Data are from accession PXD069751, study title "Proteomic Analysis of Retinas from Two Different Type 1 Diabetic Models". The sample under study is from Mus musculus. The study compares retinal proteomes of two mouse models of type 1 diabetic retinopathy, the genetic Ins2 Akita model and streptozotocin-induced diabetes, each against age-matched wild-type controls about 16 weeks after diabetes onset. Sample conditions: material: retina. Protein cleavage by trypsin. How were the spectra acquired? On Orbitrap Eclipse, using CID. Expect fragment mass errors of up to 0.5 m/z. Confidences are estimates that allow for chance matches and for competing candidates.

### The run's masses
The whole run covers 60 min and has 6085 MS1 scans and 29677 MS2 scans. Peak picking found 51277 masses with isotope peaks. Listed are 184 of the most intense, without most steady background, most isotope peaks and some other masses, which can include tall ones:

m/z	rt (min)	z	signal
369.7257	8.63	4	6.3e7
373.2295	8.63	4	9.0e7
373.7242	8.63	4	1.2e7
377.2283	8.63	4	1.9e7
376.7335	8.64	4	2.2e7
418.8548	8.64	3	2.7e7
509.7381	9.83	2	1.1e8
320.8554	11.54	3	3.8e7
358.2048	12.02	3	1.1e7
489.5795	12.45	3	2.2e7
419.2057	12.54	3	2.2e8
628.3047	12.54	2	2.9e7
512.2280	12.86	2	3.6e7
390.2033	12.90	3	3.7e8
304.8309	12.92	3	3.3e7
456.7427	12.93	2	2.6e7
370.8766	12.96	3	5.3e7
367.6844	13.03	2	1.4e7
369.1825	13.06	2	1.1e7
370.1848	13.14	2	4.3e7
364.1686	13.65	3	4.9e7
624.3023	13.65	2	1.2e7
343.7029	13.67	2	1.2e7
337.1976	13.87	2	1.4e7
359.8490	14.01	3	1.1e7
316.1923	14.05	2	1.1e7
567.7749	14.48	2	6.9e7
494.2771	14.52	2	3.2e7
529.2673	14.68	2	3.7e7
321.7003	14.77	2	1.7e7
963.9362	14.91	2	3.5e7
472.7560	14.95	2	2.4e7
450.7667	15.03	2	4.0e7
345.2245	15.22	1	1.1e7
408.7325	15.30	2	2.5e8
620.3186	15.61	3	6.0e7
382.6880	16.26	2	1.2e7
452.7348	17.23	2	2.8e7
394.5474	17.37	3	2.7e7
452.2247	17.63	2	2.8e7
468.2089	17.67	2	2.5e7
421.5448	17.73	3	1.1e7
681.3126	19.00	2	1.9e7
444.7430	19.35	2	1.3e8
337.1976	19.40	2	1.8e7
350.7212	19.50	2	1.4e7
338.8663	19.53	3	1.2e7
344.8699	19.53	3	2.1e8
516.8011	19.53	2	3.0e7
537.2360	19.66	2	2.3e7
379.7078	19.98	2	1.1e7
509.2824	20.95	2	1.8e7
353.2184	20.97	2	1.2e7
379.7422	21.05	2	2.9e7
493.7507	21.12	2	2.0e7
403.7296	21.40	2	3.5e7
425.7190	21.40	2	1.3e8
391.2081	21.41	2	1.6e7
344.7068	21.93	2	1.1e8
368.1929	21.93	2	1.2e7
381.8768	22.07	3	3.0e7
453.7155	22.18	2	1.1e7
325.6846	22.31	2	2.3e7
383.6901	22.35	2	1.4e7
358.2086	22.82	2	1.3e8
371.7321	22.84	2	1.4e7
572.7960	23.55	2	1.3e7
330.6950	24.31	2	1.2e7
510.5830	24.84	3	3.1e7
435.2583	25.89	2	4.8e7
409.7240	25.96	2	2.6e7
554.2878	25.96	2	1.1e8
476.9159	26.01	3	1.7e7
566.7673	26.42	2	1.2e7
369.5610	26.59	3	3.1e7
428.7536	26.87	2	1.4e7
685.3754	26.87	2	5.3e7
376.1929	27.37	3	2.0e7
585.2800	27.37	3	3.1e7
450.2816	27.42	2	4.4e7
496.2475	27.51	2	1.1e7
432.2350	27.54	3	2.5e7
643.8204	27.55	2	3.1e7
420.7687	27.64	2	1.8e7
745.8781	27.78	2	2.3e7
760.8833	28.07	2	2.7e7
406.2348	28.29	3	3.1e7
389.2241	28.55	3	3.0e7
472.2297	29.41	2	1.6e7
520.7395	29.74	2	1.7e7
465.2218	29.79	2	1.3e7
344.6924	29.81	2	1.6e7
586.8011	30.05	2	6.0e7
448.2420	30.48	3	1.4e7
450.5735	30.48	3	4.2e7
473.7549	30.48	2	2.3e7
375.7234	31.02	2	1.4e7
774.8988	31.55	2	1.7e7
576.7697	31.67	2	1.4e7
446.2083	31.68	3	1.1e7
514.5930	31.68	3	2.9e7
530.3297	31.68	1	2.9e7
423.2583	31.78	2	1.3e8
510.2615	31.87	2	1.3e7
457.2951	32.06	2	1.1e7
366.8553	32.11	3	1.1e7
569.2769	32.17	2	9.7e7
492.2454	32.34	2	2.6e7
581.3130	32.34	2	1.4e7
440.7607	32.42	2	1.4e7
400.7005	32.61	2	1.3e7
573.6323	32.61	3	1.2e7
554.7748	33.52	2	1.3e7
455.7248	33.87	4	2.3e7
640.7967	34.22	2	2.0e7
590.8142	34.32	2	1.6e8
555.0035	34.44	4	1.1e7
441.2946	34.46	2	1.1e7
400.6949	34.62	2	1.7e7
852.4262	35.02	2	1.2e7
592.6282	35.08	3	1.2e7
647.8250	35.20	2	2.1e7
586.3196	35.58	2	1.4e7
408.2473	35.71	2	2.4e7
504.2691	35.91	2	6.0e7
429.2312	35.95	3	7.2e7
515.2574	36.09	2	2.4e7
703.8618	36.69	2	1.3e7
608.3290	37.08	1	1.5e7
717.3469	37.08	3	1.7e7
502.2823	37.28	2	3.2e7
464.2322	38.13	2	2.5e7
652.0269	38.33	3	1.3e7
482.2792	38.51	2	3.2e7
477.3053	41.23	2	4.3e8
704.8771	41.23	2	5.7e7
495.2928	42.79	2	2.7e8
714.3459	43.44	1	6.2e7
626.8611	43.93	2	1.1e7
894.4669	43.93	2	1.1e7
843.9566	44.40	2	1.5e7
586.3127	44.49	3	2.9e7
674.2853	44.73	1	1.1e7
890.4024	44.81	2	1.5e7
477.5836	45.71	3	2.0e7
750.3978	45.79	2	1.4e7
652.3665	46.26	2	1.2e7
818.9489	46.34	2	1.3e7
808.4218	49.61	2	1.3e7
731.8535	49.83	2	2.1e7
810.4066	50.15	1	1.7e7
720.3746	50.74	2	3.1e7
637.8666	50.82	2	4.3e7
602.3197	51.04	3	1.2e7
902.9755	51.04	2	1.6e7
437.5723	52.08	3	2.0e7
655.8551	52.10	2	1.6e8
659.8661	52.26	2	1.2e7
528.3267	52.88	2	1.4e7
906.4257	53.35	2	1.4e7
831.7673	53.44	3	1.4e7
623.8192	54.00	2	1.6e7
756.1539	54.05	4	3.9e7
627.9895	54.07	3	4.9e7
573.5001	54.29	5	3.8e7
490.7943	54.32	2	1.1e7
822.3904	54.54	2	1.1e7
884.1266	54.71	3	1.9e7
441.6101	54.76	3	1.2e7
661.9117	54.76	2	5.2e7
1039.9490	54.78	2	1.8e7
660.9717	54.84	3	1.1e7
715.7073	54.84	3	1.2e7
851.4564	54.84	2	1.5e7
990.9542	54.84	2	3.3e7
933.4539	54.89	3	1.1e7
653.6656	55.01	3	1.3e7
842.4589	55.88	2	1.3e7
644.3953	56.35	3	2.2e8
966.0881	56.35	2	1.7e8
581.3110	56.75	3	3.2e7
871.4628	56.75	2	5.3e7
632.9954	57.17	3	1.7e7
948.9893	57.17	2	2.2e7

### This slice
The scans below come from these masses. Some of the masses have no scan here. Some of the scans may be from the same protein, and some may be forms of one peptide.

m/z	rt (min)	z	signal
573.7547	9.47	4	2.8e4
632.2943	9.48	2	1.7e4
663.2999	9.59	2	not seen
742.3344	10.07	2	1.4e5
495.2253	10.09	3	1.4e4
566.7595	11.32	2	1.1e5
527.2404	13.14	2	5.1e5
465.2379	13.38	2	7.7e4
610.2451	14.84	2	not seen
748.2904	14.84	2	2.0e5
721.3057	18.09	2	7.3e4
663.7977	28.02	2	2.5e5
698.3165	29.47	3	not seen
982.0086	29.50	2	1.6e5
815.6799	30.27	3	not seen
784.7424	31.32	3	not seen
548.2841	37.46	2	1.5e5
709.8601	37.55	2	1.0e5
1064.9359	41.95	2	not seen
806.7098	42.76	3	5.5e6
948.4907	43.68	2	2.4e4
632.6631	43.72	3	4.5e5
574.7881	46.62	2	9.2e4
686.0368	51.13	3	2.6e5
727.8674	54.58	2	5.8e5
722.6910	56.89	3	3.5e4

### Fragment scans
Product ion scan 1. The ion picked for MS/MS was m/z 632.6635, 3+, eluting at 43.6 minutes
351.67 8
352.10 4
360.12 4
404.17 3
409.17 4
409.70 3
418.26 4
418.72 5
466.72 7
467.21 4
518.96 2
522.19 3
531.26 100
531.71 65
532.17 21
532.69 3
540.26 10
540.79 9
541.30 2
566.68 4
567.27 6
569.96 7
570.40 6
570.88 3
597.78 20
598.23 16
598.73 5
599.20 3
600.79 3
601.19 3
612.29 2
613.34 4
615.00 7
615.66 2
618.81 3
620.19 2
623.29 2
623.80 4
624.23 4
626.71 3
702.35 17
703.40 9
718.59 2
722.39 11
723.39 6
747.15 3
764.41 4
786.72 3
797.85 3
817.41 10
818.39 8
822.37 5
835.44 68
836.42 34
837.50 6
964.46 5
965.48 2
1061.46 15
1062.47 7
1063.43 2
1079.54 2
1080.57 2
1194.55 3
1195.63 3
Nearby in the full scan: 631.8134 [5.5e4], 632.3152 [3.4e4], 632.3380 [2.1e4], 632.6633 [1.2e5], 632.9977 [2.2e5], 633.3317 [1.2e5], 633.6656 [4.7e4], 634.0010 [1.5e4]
Fragment matches:
418.26 b8(2+)
466.72 b9(2+)
531.26 y9(2+)
540.26 b10(2+)
597.78 b11(2+)
702.35 y6
703.40 y6 13C
764.41 b7
817.41 y7
835.44 b8
836.42 b8 13C
964.46 y8
965.48 y8 13C
1061.46 y9
1062.47 y9 13C
1079.54 b10
1194.55 b11
1195.63 b11 13C
Rank 1: IGLHTELAPFDPTVEEK
Est. probability: 90%
From: Secretoglobin family 2B member 2 (Scgb2b2, Q6UGQ3)

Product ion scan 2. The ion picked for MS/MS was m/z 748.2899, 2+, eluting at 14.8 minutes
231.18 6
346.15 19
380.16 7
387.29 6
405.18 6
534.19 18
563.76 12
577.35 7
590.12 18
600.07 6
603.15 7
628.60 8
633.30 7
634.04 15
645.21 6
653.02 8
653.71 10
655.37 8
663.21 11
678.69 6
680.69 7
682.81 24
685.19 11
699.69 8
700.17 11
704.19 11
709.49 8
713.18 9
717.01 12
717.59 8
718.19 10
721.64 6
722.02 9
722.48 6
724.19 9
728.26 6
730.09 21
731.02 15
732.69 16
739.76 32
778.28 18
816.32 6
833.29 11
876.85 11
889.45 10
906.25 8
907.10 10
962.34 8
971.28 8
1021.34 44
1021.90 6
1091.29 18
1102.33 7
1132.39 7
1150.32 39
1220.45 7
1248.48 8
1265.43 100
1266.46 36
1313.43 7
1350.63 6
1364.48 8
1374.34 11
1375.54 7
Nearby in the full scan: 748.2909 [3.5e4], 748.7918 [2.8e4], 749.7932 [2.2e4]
Fragment matches:
231.18 b2
346.15 b3
387.29 y3-H2O
405.18 y3
534.19 y4
590.12 b5
633.30 y10(2+)
645.21 y5-H2O
663.21 y5
682.81 y11(2+)
700.17 b6-H2O
778.28 y6
816.32 b7-NH3
833.29 b7
906.25 y7
962.34 b8
1021.34 y8
1091.29 b9
1132.39 y9-H2O
1150.32 y9
1220.45 b10
1248.48 y10-NH3
1265.43 y10
1266.46 y10 13C
1364.48 y11
Rank 1: MVDEDQDEEEEK
Est. probability: 99%
From: Complexin-4 (Cplx4, Q80WM3)

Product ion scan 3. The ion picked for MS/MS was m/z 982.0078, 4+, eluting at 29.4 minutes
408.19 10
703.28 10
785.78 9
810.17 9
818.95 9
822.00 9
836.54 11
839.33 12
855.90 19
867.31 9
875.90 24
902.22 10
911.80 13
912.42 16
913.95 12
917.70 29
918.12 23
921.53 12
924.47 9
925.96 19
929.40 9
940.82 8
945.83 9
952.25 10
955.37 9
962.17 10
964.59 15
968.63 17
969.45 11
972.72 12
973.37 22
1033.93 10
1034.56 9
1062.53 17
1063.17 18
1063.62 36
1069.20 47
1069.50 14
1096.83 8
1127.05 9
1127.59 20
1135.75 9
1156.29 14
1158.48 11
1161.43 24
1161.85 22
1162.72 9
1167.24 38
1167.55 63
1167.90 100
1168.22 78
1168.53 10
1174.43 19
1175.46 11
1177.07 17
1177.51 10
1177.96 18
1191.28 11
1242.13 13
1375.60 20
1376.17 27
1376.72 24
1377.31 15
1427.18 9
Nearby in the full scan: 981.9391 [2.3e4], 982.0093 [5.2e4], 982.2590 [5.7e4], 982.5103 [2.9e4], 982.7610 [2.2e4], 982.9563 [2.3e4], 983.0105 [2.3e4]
Fragment matches:
408.19 b4-NH3
929.40 b18(2+) or y16(2+)
1062.53 y19(2+)
1069.20 y29(3+)
1127.05 y20(2+)
1167.55 y32(3+)
1168.22 y21-H2O(2+)
1174.43 b11
1175.46 b11 13C
1177.07 y21(2+)
1191.28 y33(3+)
1376.17 y25(2+)
Rank 1: QPQAPPTPQQTPATQTQGLPTQAQATPQHQQQHLLK as its M+1 isotope
Est. probability: 80%
From: AP2-associated protein kinase 1 (Aak1, Q3UHJ0), if the peptide is right

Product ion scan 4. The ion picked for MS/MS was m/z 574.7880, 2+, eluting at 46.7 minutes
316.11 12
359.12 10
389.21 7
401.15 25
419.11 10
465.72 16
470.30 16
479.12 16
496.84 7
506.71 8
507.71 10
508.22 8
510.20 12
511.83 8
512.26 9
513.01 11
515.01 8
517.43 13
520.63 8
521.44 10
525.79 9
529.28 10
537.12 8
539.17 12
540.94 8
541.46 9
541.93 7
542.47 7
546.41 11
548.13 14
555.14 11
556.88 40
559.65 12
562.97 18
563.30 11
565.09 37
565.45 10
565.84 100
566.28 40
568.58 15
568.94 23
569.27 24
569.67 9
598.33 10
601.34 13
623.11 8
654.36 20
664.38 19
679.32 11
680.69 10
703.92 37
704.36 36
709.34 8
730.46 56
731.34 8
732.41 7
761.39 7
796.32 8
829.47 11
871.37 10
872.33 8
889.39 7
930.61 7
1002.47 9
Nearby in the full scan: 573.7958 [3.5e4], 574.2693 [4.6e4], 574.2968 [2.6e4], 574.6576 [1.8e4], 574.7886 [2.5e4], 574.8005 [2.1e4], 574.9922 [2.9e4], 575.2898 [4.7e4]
Fragment matches:
401.15 b4-H2O
419.11 b4
465.72 y8(2+)
470.30 y4
508.22 y9-H2O(2+)
517.43 y9(2+)
548.13 b5
565.84 p-H2O(2+)
601.34 y5
679.32 b6
730.46 y6
731.34 y6 13C
829.47 y7
871.37 b8-H2O
889.39 b8
930.61 y8
1002.47 b9
Rank 1: DCTVEMPILK
Est. probability: 99%
From: Isoform 2 of C-terminal-binding protein 2 (Ctbp2, P56546-2) (or a close relative)

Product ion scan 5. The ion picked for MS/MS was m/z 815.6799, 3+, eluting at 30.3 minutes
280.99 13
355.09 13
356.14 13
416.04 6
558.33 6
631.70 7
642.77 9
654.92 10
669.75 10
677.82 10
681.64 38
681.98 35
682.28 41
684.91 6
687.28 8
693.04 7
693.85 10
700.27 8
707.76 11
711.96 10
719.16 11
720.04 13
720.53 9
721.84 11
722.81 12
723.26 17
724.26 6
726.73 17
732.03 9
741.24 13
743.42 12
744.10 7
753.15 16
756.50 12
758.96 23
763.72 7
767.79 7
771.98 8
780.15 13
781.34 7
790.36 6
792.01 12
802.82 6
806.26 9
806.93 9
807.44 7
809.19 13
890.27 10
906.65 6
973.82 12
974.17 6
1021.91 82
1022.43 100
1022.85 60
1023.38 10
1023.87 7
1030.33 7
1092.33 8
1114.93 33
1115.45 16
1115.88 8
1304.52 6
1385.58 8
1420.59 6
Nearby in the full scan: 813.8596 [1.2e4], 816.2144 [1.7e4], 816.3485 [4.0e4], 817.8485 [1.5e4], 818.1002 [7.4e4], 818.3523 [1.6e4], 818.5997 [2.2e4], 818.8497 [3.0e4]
Fragment matches:
642.77 y11(2+)
681.64 y19(3+)
707.76 y12(2+)
973.82 y18(2+)
1022.43 y19(2+)
1114.93 y21(2+)
Rank 1: SEGEPCGDEGAEAPVEGDIHYQR
Est. probability: 55%
From: Vesicular inhibitory amino acid transporter (Slc32a1, O35633), if the peptide is right

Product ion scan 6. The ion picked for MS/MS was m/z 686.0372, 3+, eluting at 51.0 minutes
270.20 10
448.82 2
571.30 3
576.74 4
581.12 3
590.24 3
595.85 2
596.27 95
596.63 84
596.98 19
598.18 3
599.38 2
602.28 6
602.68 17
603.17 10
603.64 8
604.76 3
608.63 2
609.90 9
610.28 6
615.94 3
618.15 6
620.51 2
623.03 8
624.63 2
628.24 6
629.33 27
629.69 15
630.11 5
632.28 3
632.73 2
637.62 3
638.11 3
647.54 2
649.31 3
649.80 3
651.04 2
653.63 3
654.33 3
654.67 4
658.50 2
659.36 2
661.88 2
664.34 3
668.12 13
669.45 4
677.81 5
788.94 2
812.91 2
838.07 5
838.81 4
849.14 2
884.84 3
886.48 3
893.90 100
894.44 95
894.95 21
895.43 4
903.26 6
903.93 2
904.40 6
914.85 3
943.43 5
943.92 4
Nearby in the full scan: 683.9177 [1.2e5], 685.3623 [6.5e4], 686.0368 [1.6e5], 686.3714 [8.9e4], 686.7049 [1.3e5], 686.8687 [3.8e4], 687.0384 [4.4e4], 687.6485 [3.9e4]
Fragment matches: no ion series assigned
Rank 1: unidentified

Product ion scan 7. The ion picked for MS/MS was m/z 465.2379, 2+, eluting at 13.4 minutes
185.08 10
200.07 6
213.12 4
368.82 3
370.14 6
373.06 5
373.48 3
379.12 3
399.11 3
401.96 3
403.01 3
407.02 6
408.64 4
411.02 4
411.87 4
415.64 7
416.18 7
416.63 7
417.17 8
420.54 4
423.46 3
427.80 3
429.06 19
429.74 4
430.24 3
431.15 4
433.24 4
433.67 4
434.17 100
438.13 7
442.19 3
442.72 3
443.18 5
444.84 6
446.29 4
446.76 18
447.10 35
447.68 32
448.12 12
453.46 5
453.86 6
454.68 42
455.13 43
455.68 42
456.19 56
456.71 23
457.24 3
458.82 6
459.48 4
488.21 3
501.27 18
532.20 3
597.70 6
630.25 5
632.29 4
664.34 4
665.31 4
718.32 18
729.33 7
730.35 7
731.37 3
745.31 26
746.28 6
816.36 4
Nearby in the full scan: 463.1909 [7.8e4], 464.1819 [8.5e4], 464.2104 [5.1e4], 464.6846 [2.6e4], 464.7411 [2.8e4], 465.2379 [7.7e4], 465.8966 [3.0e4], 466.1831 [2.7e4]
Fragment matches:
185.08 b2
429.06 b4
456.19 p-H2O(2+)
501.27 y4
630.25 y5
745.31 y6
746.28 y6 13C
816.36 y7
Rank 1: LADEPTQR
Est. probability: 90%
From: Anoctamin-2 (Ano2, Q8CFW1)

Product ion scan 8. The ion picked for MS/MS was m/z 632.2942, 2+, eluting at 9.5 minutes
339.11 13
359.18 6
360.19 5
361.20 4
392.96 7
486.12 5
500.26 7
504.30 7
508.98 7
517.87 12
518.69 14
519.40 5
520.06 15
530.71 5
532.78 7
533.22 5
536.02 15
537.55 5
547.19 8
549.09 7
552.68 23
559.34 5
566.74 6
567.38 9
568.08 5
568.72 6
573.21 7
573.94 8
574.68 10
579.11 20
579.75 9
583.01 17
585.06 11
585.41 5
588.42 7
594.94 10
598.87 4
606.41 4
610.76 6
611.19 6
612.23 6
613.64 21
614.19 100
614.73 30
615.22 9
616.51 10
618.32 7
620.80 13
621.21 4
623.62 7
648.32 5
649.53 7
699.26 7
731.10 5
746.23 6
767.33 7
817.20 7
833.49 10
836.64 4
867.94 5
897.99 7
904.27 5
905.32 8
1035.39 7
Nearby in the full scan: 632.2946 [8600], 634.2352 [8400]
Fragment matches:
500.26 b5-H2O
547.19 y5
699.26 b7-H2O
833.49 y8
1035.39 y10
Rank 1: EVSDSQAGQNTK
Est. probability: 90%
From: HIRA-interacting protein 3 (Hirip3, Q8BLH7)

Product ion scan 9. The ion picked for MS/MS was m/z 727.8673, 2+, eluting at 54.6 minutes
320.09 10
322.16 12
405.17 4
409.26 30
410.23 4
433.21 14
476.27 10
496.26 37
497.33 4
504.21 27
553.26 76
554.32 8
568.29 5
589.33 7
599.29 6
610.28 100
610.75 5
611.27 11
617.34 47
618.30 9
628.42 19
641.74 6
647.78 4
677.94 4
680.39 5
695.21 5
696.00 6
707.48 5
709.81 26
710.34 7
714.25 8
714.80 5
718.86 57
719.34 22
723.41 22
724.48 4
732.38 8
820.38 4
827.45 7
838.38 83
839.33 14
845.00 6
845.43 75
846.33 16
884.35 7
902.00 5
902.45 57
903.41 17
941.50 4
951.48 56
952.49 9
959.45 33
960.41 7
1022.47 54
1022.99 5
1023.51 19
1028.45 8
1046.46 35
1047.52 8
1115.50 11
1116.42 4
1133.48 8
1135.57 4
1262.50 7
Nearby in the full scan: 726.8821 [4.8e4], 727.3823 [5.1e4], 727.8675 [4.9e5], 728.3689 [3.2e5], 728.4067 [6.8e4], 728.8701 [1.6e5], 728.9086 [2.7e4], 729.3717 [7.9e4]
Fragment matches:
320.09 b3
322.16 y2
405.17 a4
409.26 y3
410.23 y3 13C
433.21 b4
476.27 a5 or y9(2+)
496.26 y4
497.33 y4 13C
504.21 b5
553.26 y5
554.32 y5 13C
568.29 y11(2+)
589.33 a6
599.29 b6-H2O
610.28 y6
617.34 b6
618.30 b6 13C
641.74 y12(2+)
714.25 b7-H2O
718.86 p-H2O(2+)
723.41 y7
724.48 y7 13C
732.38 b7
820.38 y8-H2O
827.45 b8-H2O
838.38 y8
839.33 y8 13C
845.43 b8
846.33 b8 13C
884.35 b9-H2O
902.45 b9
903.41 b9 13C
941.50 b10-H2O
951.48 y9
952.49 y9 13C
959.45 b10
960.41 b10 13C
1022.47 y10
1028.45 b11-H2O
1046.46 b11
1047.52 b11 13C
1115.50 b12-H2O
1116.42 b12-H2O 13C
1133.48 b12
1135.57 y11
1262.50 b13-H2O
Rank 1: GDFIALDLGGSSFR
Est. probability: 99%
From: Hexokinase-1 (Hk1, P17710)

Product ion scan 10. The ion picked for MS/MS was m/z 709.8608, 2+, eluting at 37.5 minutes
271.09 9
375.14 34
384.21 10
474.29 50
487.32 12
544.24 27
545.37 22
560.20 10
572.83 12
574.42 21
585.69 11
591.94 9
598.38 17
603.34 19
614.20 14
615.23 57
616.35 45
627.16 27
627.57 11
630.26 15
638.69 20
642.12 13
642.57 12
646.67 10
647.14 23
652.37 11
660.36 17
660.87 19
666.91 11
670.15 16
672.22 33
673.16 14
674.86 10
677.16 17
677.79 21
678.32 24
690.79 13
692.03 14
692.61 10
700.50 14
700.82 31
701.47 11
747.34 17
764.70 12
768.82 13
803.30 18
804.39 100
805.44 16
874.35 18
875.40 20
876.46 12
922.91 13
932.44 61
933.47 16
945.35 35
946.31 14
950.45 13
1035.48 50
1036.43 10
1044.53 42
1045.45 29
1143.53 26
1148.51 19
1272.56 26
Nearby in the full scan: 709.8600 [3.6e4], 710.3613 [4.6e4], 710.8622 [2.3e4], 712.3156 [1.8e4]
Fragment matches:
271.09 b3
375.14 y3
384.21 b4
474.29 y4
487.32 b5
544.24 b6
615.23 b7
616.35 y6
672.22 b8
673.16 b8 13C
700.82 p-H2O(2+)
747.34 y7
803.30 b9
804.39 y8
805.44 y8 13C
874.35 b10
875.40 y9
876.46 y9 13C
932.44 y10
933.47 y10 13C
945.35 b11
946.31 b11 13C
1035.48 y11
1036.43 y11 13C
1044.53 b12
1045.45 b12 13C
1143.53 b13
1148.51 y12
1272.56 b14
Rank 1: AAQLCGAGMAAVVEK
Est. probability: 99%
From: Hexokinase-1 (Hk1, P17710)

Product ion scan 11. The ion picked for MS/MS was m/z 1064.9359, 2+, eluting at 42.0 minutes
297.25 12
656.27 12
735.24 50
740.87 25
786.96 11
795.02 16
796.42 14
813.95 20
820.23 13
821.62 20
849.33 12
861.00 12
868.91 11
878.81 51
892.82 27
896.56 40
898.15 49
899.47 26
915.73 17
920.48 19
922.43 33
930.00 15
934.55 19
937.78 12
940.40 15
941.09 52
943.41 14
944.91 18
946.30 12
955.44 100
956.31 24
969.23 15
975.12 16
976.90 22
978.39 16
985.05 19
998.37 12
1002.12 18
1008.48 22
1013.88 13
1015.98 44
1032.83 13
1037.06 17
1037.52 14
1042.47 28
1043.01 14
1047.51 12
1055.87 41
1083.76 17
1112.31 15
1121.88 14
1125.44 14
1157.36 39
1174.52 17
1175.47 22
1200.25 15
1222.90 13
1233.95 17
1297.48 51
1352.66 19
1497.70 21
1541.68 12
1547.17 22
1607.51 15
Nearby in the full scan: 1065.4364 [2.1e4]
Fragment matches:
735.24 y7
813.95 y15(2+)
878.81 y16(2+)
898.15 y8
946.30 b8
955.44 y9
956.31 y9 13C
1055.87 p-H2O(2+)
1157.36 b10-NH3
1174.52 b10
1297.48 y12
1497.70 y14
1607.51 b14-NH3
Rank 1: EDEEESLNEVGYDDIGGCR
Est. probability: 85%
From: Transitional endoplasmic reticulum ATPase (Vcp, Q01853)

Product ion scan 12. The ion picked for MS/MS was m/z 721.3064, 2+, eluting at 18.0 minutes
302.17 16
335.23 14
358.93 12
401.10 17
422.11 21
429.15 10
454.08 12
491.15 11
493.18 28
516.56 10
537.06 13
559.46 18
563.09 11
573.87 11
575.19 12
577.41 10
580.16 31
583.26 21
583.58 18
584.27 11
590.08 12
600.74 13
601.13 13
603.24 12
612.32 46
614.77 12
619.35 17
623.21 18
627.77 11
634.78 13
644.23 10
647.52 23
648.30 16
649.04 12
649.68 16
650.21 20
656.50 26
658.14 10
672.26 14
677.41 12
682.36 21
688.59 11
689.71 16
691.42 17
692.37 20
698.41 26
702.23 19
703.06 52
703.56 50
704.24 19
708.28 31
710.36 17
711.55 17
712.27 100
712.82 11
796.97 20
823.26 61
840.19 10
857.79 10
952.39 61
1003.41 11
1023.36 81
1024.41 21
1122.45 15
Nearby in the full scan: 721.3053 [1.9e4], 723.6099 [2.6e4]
Fragment matches:
335.23 y2
401.10 b4-H2O
422.11 y3
493.18 y4
580.16 y5
601.13 b6-H2O
612.32 y11(2+)
619.35 b6
708.28 y6
712.27 p-H2O(2+)
823.26 y7
952.39 y8
1023.36 y9
1024.41 y9 13C
1122.45 y10
Rank 1: SMTVAEDQSASC(+57.02)R
Est. probability: 99%
From: Microtubule-associated protein (Map4, E9PZ43)

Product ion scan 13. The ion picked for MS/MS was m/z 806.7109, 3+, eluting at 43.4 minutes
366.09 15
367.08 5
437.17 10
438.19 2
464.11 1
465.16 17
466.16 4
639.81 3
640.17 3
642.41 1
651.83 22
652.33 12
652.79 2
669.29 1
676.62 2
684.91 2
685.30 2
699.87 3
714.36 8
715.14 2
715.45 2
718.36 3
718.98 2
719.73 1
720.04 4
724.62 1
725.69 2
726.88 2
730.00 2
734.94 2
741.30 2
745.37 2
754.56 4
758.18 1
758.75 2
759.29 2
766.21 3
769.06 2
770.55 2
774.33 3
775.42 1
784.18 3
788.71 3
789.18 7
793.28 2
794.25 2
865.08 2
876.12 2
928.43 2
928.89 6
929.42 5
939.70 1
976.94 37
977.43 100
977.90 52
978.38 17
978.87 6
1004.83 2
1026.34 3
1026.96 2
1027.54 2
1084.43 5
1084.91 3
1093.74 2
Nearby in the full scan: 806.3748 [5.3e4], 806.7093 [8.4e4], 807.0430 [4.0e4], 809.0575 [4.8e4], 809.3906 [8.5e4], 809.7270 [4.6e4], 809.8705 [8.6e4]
Fragment matches: no ion series assigned
Rank 1: no reliable match

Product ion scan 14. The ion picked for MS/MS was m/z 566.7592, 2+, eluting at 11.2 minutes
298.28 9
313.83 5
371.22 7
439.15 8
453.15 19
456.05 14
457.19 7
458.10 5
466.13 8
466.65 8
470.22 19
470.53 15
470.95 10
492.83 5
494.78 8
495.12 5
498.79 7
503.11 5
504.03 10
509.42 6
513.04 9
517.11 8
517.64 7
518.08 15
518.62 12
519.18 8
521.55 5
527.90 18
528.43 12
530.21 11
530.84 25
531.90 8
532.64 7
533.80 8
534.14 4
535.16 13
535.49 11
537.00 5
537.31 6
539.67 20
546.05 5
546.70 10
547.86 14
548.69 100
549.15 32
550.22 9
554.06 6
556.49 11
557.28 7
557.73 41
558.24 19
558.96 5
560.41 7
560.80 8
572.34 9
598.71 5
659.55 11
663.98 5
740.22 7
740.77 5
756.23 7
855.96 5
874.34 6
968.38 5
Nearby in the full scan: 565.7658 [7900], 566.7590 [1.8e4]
Fragment matches:
298.28 b3-H2O
456.05 b5-H2O
557.73 p-H2O(2+)
572.34 y6
659.55 y7
874.34 y10
968.38 b11-H2O
Rank 1: EEGGTSDPAAAK
Est. probability: 90%
From: Complexin-4 (Cplx4, Q80WM3)

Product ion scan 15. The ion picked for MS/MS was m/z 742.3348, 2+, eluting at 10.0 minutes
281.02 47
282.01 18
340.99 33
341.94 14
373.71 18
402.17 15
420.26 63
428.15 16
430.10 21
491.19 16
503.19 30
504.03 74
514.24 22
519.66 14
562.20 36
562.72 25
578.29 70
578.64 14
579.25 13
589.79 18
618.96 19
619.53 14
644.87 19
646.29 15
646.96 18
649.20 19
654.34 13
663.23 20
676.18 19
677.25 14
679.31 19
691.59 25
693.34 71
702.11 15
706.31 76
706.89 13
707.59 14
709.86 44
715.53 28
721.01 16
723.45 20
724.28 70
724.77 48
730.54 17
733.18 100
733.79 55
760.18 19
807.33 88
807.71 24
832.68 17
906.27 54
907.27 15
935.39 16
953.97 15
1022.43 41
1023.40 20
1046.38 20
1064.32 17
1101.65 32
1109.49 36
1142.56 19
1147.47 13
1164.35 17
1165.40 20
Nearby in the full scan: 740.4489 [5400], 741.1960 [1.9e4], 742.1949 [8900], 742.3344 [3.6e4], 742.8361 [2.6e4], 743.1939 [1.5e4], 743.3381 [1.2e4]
Fragment matches:
402.17 y4-H2O
420.26 y4
491.19 y5
578.29 y6
649.20 y7 or a7
663.23 y14(2+)
677.25 b7
706.31 y8
733.18 p-H2O(2+)
760.18 b8-H2O
807.33 y9
906.27 b10
907.27 b10 13C
935.39 y10
1022.43 y11
1023.40 y11 13C
1046.38 b12-H2O
1064.32 b12
1109.49 y12
1147.47 b13-H2O
1165.40 b13
Rank 1: TGSESSQTGASATSGR
Est. probability: 99%
From: Eukaryotic translation initiation factor 4B (Eif4b, Q8BGD9)

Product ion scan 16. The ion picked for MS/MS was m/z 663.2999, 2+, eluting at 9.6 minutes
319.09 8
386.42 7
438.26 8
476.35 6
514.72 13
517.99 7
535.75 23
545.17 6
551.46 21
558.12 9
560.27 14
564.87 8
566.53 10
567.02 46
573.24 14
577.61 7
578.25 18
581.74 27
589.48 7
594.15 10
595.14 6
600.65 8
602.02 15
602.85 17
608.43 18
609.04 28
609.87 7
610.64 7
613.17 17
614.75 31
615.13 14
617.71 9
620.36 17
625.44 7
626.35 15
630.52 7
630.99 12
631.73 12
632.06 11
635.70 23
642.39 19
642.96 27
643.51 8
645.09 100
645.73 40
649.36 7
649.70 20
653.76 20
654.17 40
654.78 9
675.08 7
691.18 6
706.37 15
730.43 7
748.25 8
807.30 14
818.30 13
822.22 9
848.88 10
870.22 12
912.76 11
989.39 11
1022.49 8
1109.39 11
Against scan 15, this peptide measures about 158.07 Da lighter. Recurring here: that scan's y6, y8, y9, y11 and y12. Shifted by that mass: scan 15's b10 to 748.25 (b8 here).
Fragment matches:
319.09 y3
560.27 y6-H2O
578.25 y6
620.36 b6
654.17 p-H2O(2+)
706.37 y8
730.43 b8-H2O
748.25 b8
807.30 y9
818.30 b9-NH3
989.39 b11-H2O
1022.49 y11
1109.39 y12
Rank 1: SESSQTGASATSGR
Est. probability: 99%
From: Eukaryotic translation initiation factor 4B (Eif4b, Q8BGD9)

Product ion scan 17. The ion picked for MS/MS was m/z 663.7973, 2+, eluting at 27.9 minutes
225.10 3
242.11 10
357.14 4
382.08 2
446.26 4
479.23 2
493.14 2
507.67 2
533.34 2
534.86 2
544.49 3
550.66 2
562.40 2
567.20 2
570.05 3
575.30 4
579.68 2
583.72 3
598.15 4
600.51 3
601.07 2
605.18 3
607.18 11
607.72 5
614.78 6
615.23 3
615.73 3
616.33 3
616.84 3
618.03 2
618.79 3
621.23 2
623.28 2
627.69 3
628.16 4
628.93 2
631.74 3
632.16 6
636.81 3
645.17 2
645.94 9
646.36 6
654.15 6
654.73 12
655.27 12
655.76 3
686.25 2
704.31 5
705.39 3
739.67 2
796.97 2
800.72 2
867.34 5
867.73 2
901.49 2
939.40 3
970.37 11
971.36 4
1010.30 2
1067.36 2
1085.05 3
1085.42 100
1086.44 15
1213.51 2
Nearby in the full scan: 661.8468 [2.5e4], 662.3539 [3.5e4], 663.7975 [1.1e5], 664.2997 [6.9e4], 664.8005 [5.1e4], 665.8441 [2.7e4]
Fragment matches:
225.10 b2-NH3
242.11 b2
357.14 b3
446.26 y4
575.30 y5
605.18 b5-H2O
607.18 y10(2+)
623.28 b5
654.73 p-H2O(2+)
686.25 y6-H2O
704.31 y6
705.39 y6 13C
867.34 y7
970.37 y8
971.36 y8 13C
1010.30 b8
1085.42 y9
1086.44 y9 13C
1213.51 y10
Rank 1: IQDCYEEEGLK
Est. probability: 99%
From: Secretoglobin family 2B member 2 (Scgb2b2, Q6UGQ3)

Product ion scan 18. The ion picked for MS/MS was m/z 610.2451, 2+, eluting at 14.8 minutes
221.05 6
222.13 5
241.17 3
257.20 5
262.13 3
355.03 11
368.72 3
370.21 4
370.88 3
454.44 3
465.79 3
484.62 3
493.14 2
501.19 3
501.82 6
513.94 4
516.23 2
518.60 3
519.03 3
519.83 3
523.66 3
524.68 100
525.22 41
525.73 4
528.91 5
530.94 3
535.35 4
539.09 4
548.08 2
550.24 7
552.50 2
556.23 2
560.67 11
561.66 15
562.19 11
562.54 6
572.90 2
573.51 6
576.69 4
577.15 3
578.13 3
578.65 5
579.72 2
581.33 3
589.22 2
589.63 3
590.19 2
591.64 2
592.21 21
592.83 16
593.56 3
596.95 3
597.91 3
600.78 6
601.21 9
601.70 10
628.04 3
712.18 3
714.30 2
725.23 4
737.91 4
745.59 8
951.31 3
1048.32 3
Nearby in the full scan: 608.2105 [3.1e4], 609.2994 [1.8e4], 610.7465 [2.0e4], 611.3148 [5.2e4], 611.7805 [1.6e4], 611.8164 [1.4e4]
Fragment matches:
241.17 a3
262.13 y2
524.68 y9(2+)
601.21 p-H2O(2+)
712.18 b7
725.23 y6
951.31 y8
Rank 1: GNPPEC(+57.02)GMDSR
Est. probability: 95%
From: Microtubule-associated protein (Map4, E9PZ43)

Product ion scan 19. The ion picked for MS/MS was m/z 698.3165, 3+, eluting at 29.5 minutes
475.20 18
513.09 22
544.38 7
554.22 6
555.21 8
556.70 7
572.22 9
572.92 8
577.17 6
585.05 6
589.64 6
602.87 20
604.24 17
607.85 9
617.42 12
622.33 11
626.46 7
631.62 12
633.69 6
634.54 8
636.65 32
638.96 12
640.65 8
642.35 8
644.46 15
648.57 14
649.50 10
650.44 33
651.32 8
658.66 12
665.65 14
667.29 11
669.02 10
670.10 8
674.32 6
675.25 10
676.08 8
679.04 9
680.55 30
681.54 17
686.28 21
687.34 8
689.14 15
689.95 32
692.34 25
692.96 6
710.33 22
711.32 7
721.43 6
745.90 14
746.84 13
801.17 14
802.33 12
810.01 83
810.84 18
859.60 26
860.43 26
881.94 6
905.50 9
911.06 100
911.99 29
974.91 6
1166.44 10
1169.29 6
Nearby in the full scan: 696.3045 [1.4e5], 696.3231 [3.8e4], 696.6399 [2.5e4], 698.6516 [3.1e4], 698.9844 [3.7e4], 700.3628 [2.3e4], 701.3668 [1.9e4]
Fragment matches:
475.20 y4 or b5
572.22 y10(2+)
585.05 b6-H2O
636.65 y11(2+)
650.44 y17(3+) or b12-H2O(2+)
674.32 b7
689.14 y6
692.34 p-H2O(3+)
710.33 y12(2+)
745.90 y13(2+)
810.01 y14(2+) or b15(2+)
859.60 y15(2+)
905.50 y8
911.06 y16(2+)
974.91 y17(2+)
Rank 1: SGQCVQAFETHESDVNSVR
Est. probability: 99%
From: Guanine nucleotide-binding protein subunit beta-5 (Gnb5, P62881)

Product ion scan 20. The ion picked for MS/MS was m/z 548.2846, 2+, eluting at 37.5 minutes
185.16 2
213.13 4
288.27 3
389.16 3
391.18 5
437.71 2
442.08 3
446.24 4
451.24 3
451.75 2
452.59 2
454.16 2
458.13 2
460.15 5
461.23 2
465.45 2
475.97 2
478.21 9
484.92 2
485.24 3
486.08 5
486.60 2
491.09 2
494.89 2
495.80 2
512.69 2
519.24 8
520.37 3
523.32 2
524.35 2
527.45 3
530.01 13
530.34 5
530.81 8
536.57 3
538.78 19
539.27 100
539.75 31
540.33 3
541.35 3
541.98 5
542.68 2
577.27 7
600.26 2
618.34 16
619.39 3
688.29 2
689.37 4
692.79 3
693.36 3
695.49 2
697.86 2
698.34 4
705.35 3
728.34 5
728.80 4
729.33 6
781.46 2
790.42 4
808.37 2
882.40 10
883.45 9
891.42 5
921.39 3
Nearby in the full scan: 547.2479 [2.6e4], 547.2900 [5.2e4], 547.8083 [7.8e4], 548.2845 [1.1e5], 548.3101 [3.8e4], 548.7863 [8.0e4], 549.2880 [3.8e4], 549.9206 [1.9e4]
Fragment matches:
288.27 y2
389.16 b4-H2O
391.18 y3
446.24 y8(2+)
460.15 b5-H2O
461.23 b5-H2O 13C
478.21 b5
519.24 y4
520.37 y4 13C
539.27 p-H2O(2+)
577.27 b6
618.34 y5
619.39 y5 13C
688.29 b7-NH3
689.37 y6
705.35 b7
808.37 b8
891.42 y8
921.39 b9
Rank 1: GFTTAVQCLR
Est. probability: 99%
From: 1-acyl-sn-glycerol-3-phosphate acyltransferase gamma (Agpat3, Q9D517)

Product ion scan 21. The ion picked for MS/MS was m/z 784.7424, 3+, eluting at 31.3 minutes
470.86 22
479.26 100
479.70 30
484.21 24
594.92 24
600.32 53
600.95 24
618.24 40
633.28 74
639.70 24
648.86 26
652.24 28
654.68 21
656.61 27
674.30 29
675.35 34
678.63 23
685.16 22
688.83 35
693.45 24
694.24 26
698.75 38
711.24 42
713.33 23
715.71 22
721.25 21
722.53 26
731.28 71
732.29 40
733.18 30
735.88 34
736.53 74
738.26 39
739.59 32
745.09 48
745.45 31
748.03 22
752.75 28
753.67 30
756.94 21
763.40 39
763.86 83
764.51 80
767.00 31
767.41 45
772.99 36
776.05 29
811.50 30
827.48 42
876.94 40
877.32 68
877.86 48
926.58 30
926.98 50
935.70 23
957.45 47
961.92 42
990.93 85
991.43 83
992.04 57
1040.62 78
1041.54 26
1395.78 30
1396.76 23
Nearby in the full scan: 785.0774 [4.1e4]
Fragment matches:
484.21 b5-NH3
600.32 b6
618.24 y6
675.35 y7
694.24 y20(3+)
698.75 b13(2+)
713.33 y14(2+)
763.86 y15(2+)
827.48 b8
877.32 y17(2+)
926.98 y18(2+)
957.45 y10
990.93 y19(2+)
1040.62 y20(2+)
1395.78 b13
1396.76 b13 13C
Rank 1: SGQVEVNITEKPLPQGGPGSTTR
Est. probability: 90%
From: Nectin-1 (Nectin1, A0A668KLC0)

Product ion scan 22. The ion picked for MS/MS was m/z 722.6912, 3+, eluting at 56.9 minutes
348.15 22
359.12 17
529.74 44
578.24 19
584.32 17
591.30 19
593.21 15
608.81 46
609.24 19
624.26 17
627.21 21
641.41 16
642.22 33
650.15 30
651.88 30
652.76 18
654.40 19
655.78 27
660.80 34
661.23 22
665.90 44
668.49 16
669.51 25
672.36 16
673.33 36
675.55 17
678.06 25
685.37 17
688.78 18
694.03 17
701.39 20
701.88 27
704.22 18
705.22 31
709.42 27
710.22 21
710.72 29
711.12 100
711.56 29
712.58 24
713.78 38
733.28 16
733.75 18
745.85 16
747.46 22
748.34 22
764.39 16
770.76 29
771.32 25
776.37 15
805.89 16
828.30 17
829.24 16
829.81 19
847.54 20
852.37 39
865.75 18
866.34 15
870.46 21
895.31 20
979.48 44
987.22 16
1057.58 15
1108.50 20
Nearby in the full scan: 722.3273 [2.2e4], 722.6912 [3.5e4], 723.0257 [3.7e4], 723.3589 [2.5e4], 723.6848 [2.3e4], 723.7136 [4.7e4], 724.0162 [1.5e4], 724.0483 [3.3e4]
Fragment matches: no ion series assigned
Rank 1: not identified

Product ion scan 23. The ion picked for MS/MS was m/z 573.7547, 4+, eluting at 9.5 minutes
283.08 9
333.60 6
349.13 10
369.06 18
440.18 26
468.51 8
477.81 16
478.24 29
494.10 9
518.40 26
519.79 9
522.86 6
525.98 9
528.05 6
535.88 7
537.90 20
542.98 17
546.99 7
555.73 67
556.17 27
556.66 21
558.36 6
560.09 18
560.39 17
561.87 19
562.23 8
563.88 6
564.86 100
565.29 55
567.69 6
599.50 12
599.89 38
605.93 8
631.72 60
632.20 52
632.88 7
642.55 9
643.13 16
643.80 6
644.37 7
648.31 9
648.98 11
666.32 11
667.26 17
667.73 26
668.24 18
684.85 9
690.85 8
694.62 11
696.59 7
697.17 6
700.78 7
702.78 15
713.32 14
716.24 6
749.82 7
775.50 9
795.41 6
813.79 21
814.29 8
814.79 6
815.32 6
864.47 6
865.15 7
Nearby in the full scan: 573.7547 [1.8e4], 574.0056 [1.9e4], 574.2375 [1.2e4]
Fragment matches:
283.08 y5(2+)
333.60 y6(2+)
349.13 y3
478.24 y4
555.73 b11(2+)
564.86 y5
666.32 y6
702.78 y20(3+)
813.79 b16(2+)
864.47 b17(2+)
Rank 1: VSSATSSSHHEASTQETSESSR
Est. probability: 90%
From: Myeloid/lymphoid or mixed-lineage leukemia; translocated to, 6 (Mllt6, B1AR10)

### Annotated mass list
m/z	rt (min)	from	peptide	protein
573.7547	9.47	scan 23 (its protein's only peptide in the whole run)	VSSATSSSHHEASTQETSESSR	Mllt6 (rests on one peptide)
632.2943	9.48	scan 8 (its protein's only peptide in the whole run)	EVSDSQAGQNTK	Hirip3 (rests on one peptide)
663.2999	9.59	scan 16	SESSQTGASATSGR	Eif4b
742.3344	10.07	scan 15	TGSESSQTGASATSGR	Eif4b
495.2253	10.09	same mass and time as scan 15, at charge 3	TGSESSQTGASATSGR	Eif4b
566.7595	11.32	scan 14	EEGGTSDPAAAK	Cplx4
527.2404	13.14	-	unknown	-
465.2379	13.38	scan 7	LADEPTQR	Ano2
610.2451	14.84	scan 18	GNPPEC(+57.02)GMDSR	Map4
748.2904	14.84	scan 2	MVDEDQDEEEEK	Cplx4
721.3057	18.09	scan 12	SMTVAEDQSASC(+57.02)R	Map4
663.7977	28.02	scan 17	IQDCYEEEGLK	Scgb2b2
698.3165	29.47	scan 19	SGQCVQAFETHESDVNSVR	Gnb5
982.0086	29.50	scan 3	QPQAPPTPQQTPATQTQGLPTQAQATPQHQQQHLLK as its M+1 isotope (uncertain)	Aak1, if the peptide is right
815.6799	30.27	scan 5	SEGEPCGDEGAEAPVEGDIHYQR (uncertain)	Slc32a1, if the peptide is right
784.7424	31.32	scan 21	SGQVEVNITEKPLPQGGPGSTTR	Nectin1
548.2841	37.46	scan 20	GFTTAVQCLR	Agpat3
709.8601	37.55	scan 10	AAQLCGAGMAAVVEK	Hk1
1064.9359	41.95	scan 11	EDEEESLNEVGYDDIGGCR	Vcp
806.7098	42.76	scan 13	unknown	-
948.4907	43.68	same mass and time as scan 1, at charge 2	IGLHTELAPFDPTVEEK	Scgb2b2
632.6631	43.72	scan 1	IGLHTELAPFDPTVEEK	Scgb2b2
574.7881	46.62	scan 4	DCTVEMPILK	Ctbp2 (or a close relative)
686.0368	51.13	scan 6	unknown	-
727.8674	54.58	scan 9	GDFIALDLGGSSFR	Hk1
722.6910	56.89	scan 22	unknown	-

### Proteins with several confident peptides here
- Scans 1 and 17: 2 peptides of Secretoglobin family 2B member 2 (Scgb2b2, Q6UGQ3). These scans cover residues 40-56 and 62-72 of its 114 residues.
- Scans 2 and 14: 2 peptides of Complexin-4 (Cplx4, Q80WM3). These scans cover residues 27-38 and 109-120 of its 160 residues.
- Scans 9 and 10: 2 peptides of Hexokinase-1 (Hk1, P17710). These scans cover residues 134-147 and 886-900 of its 974 residues.
- Scans 12 and 18: 2 peptides of Microtubule-associated protein (Map4, E9PZ43). These scans cover residues 25-35 and 352-364 of its 933 residues.
- Scans 15 and 16: 2 peptides of Eukaryotic translation initiation factor 4B (Eif4b, Q8BGD9). These scans cover residues 420-435 of its 611 residues.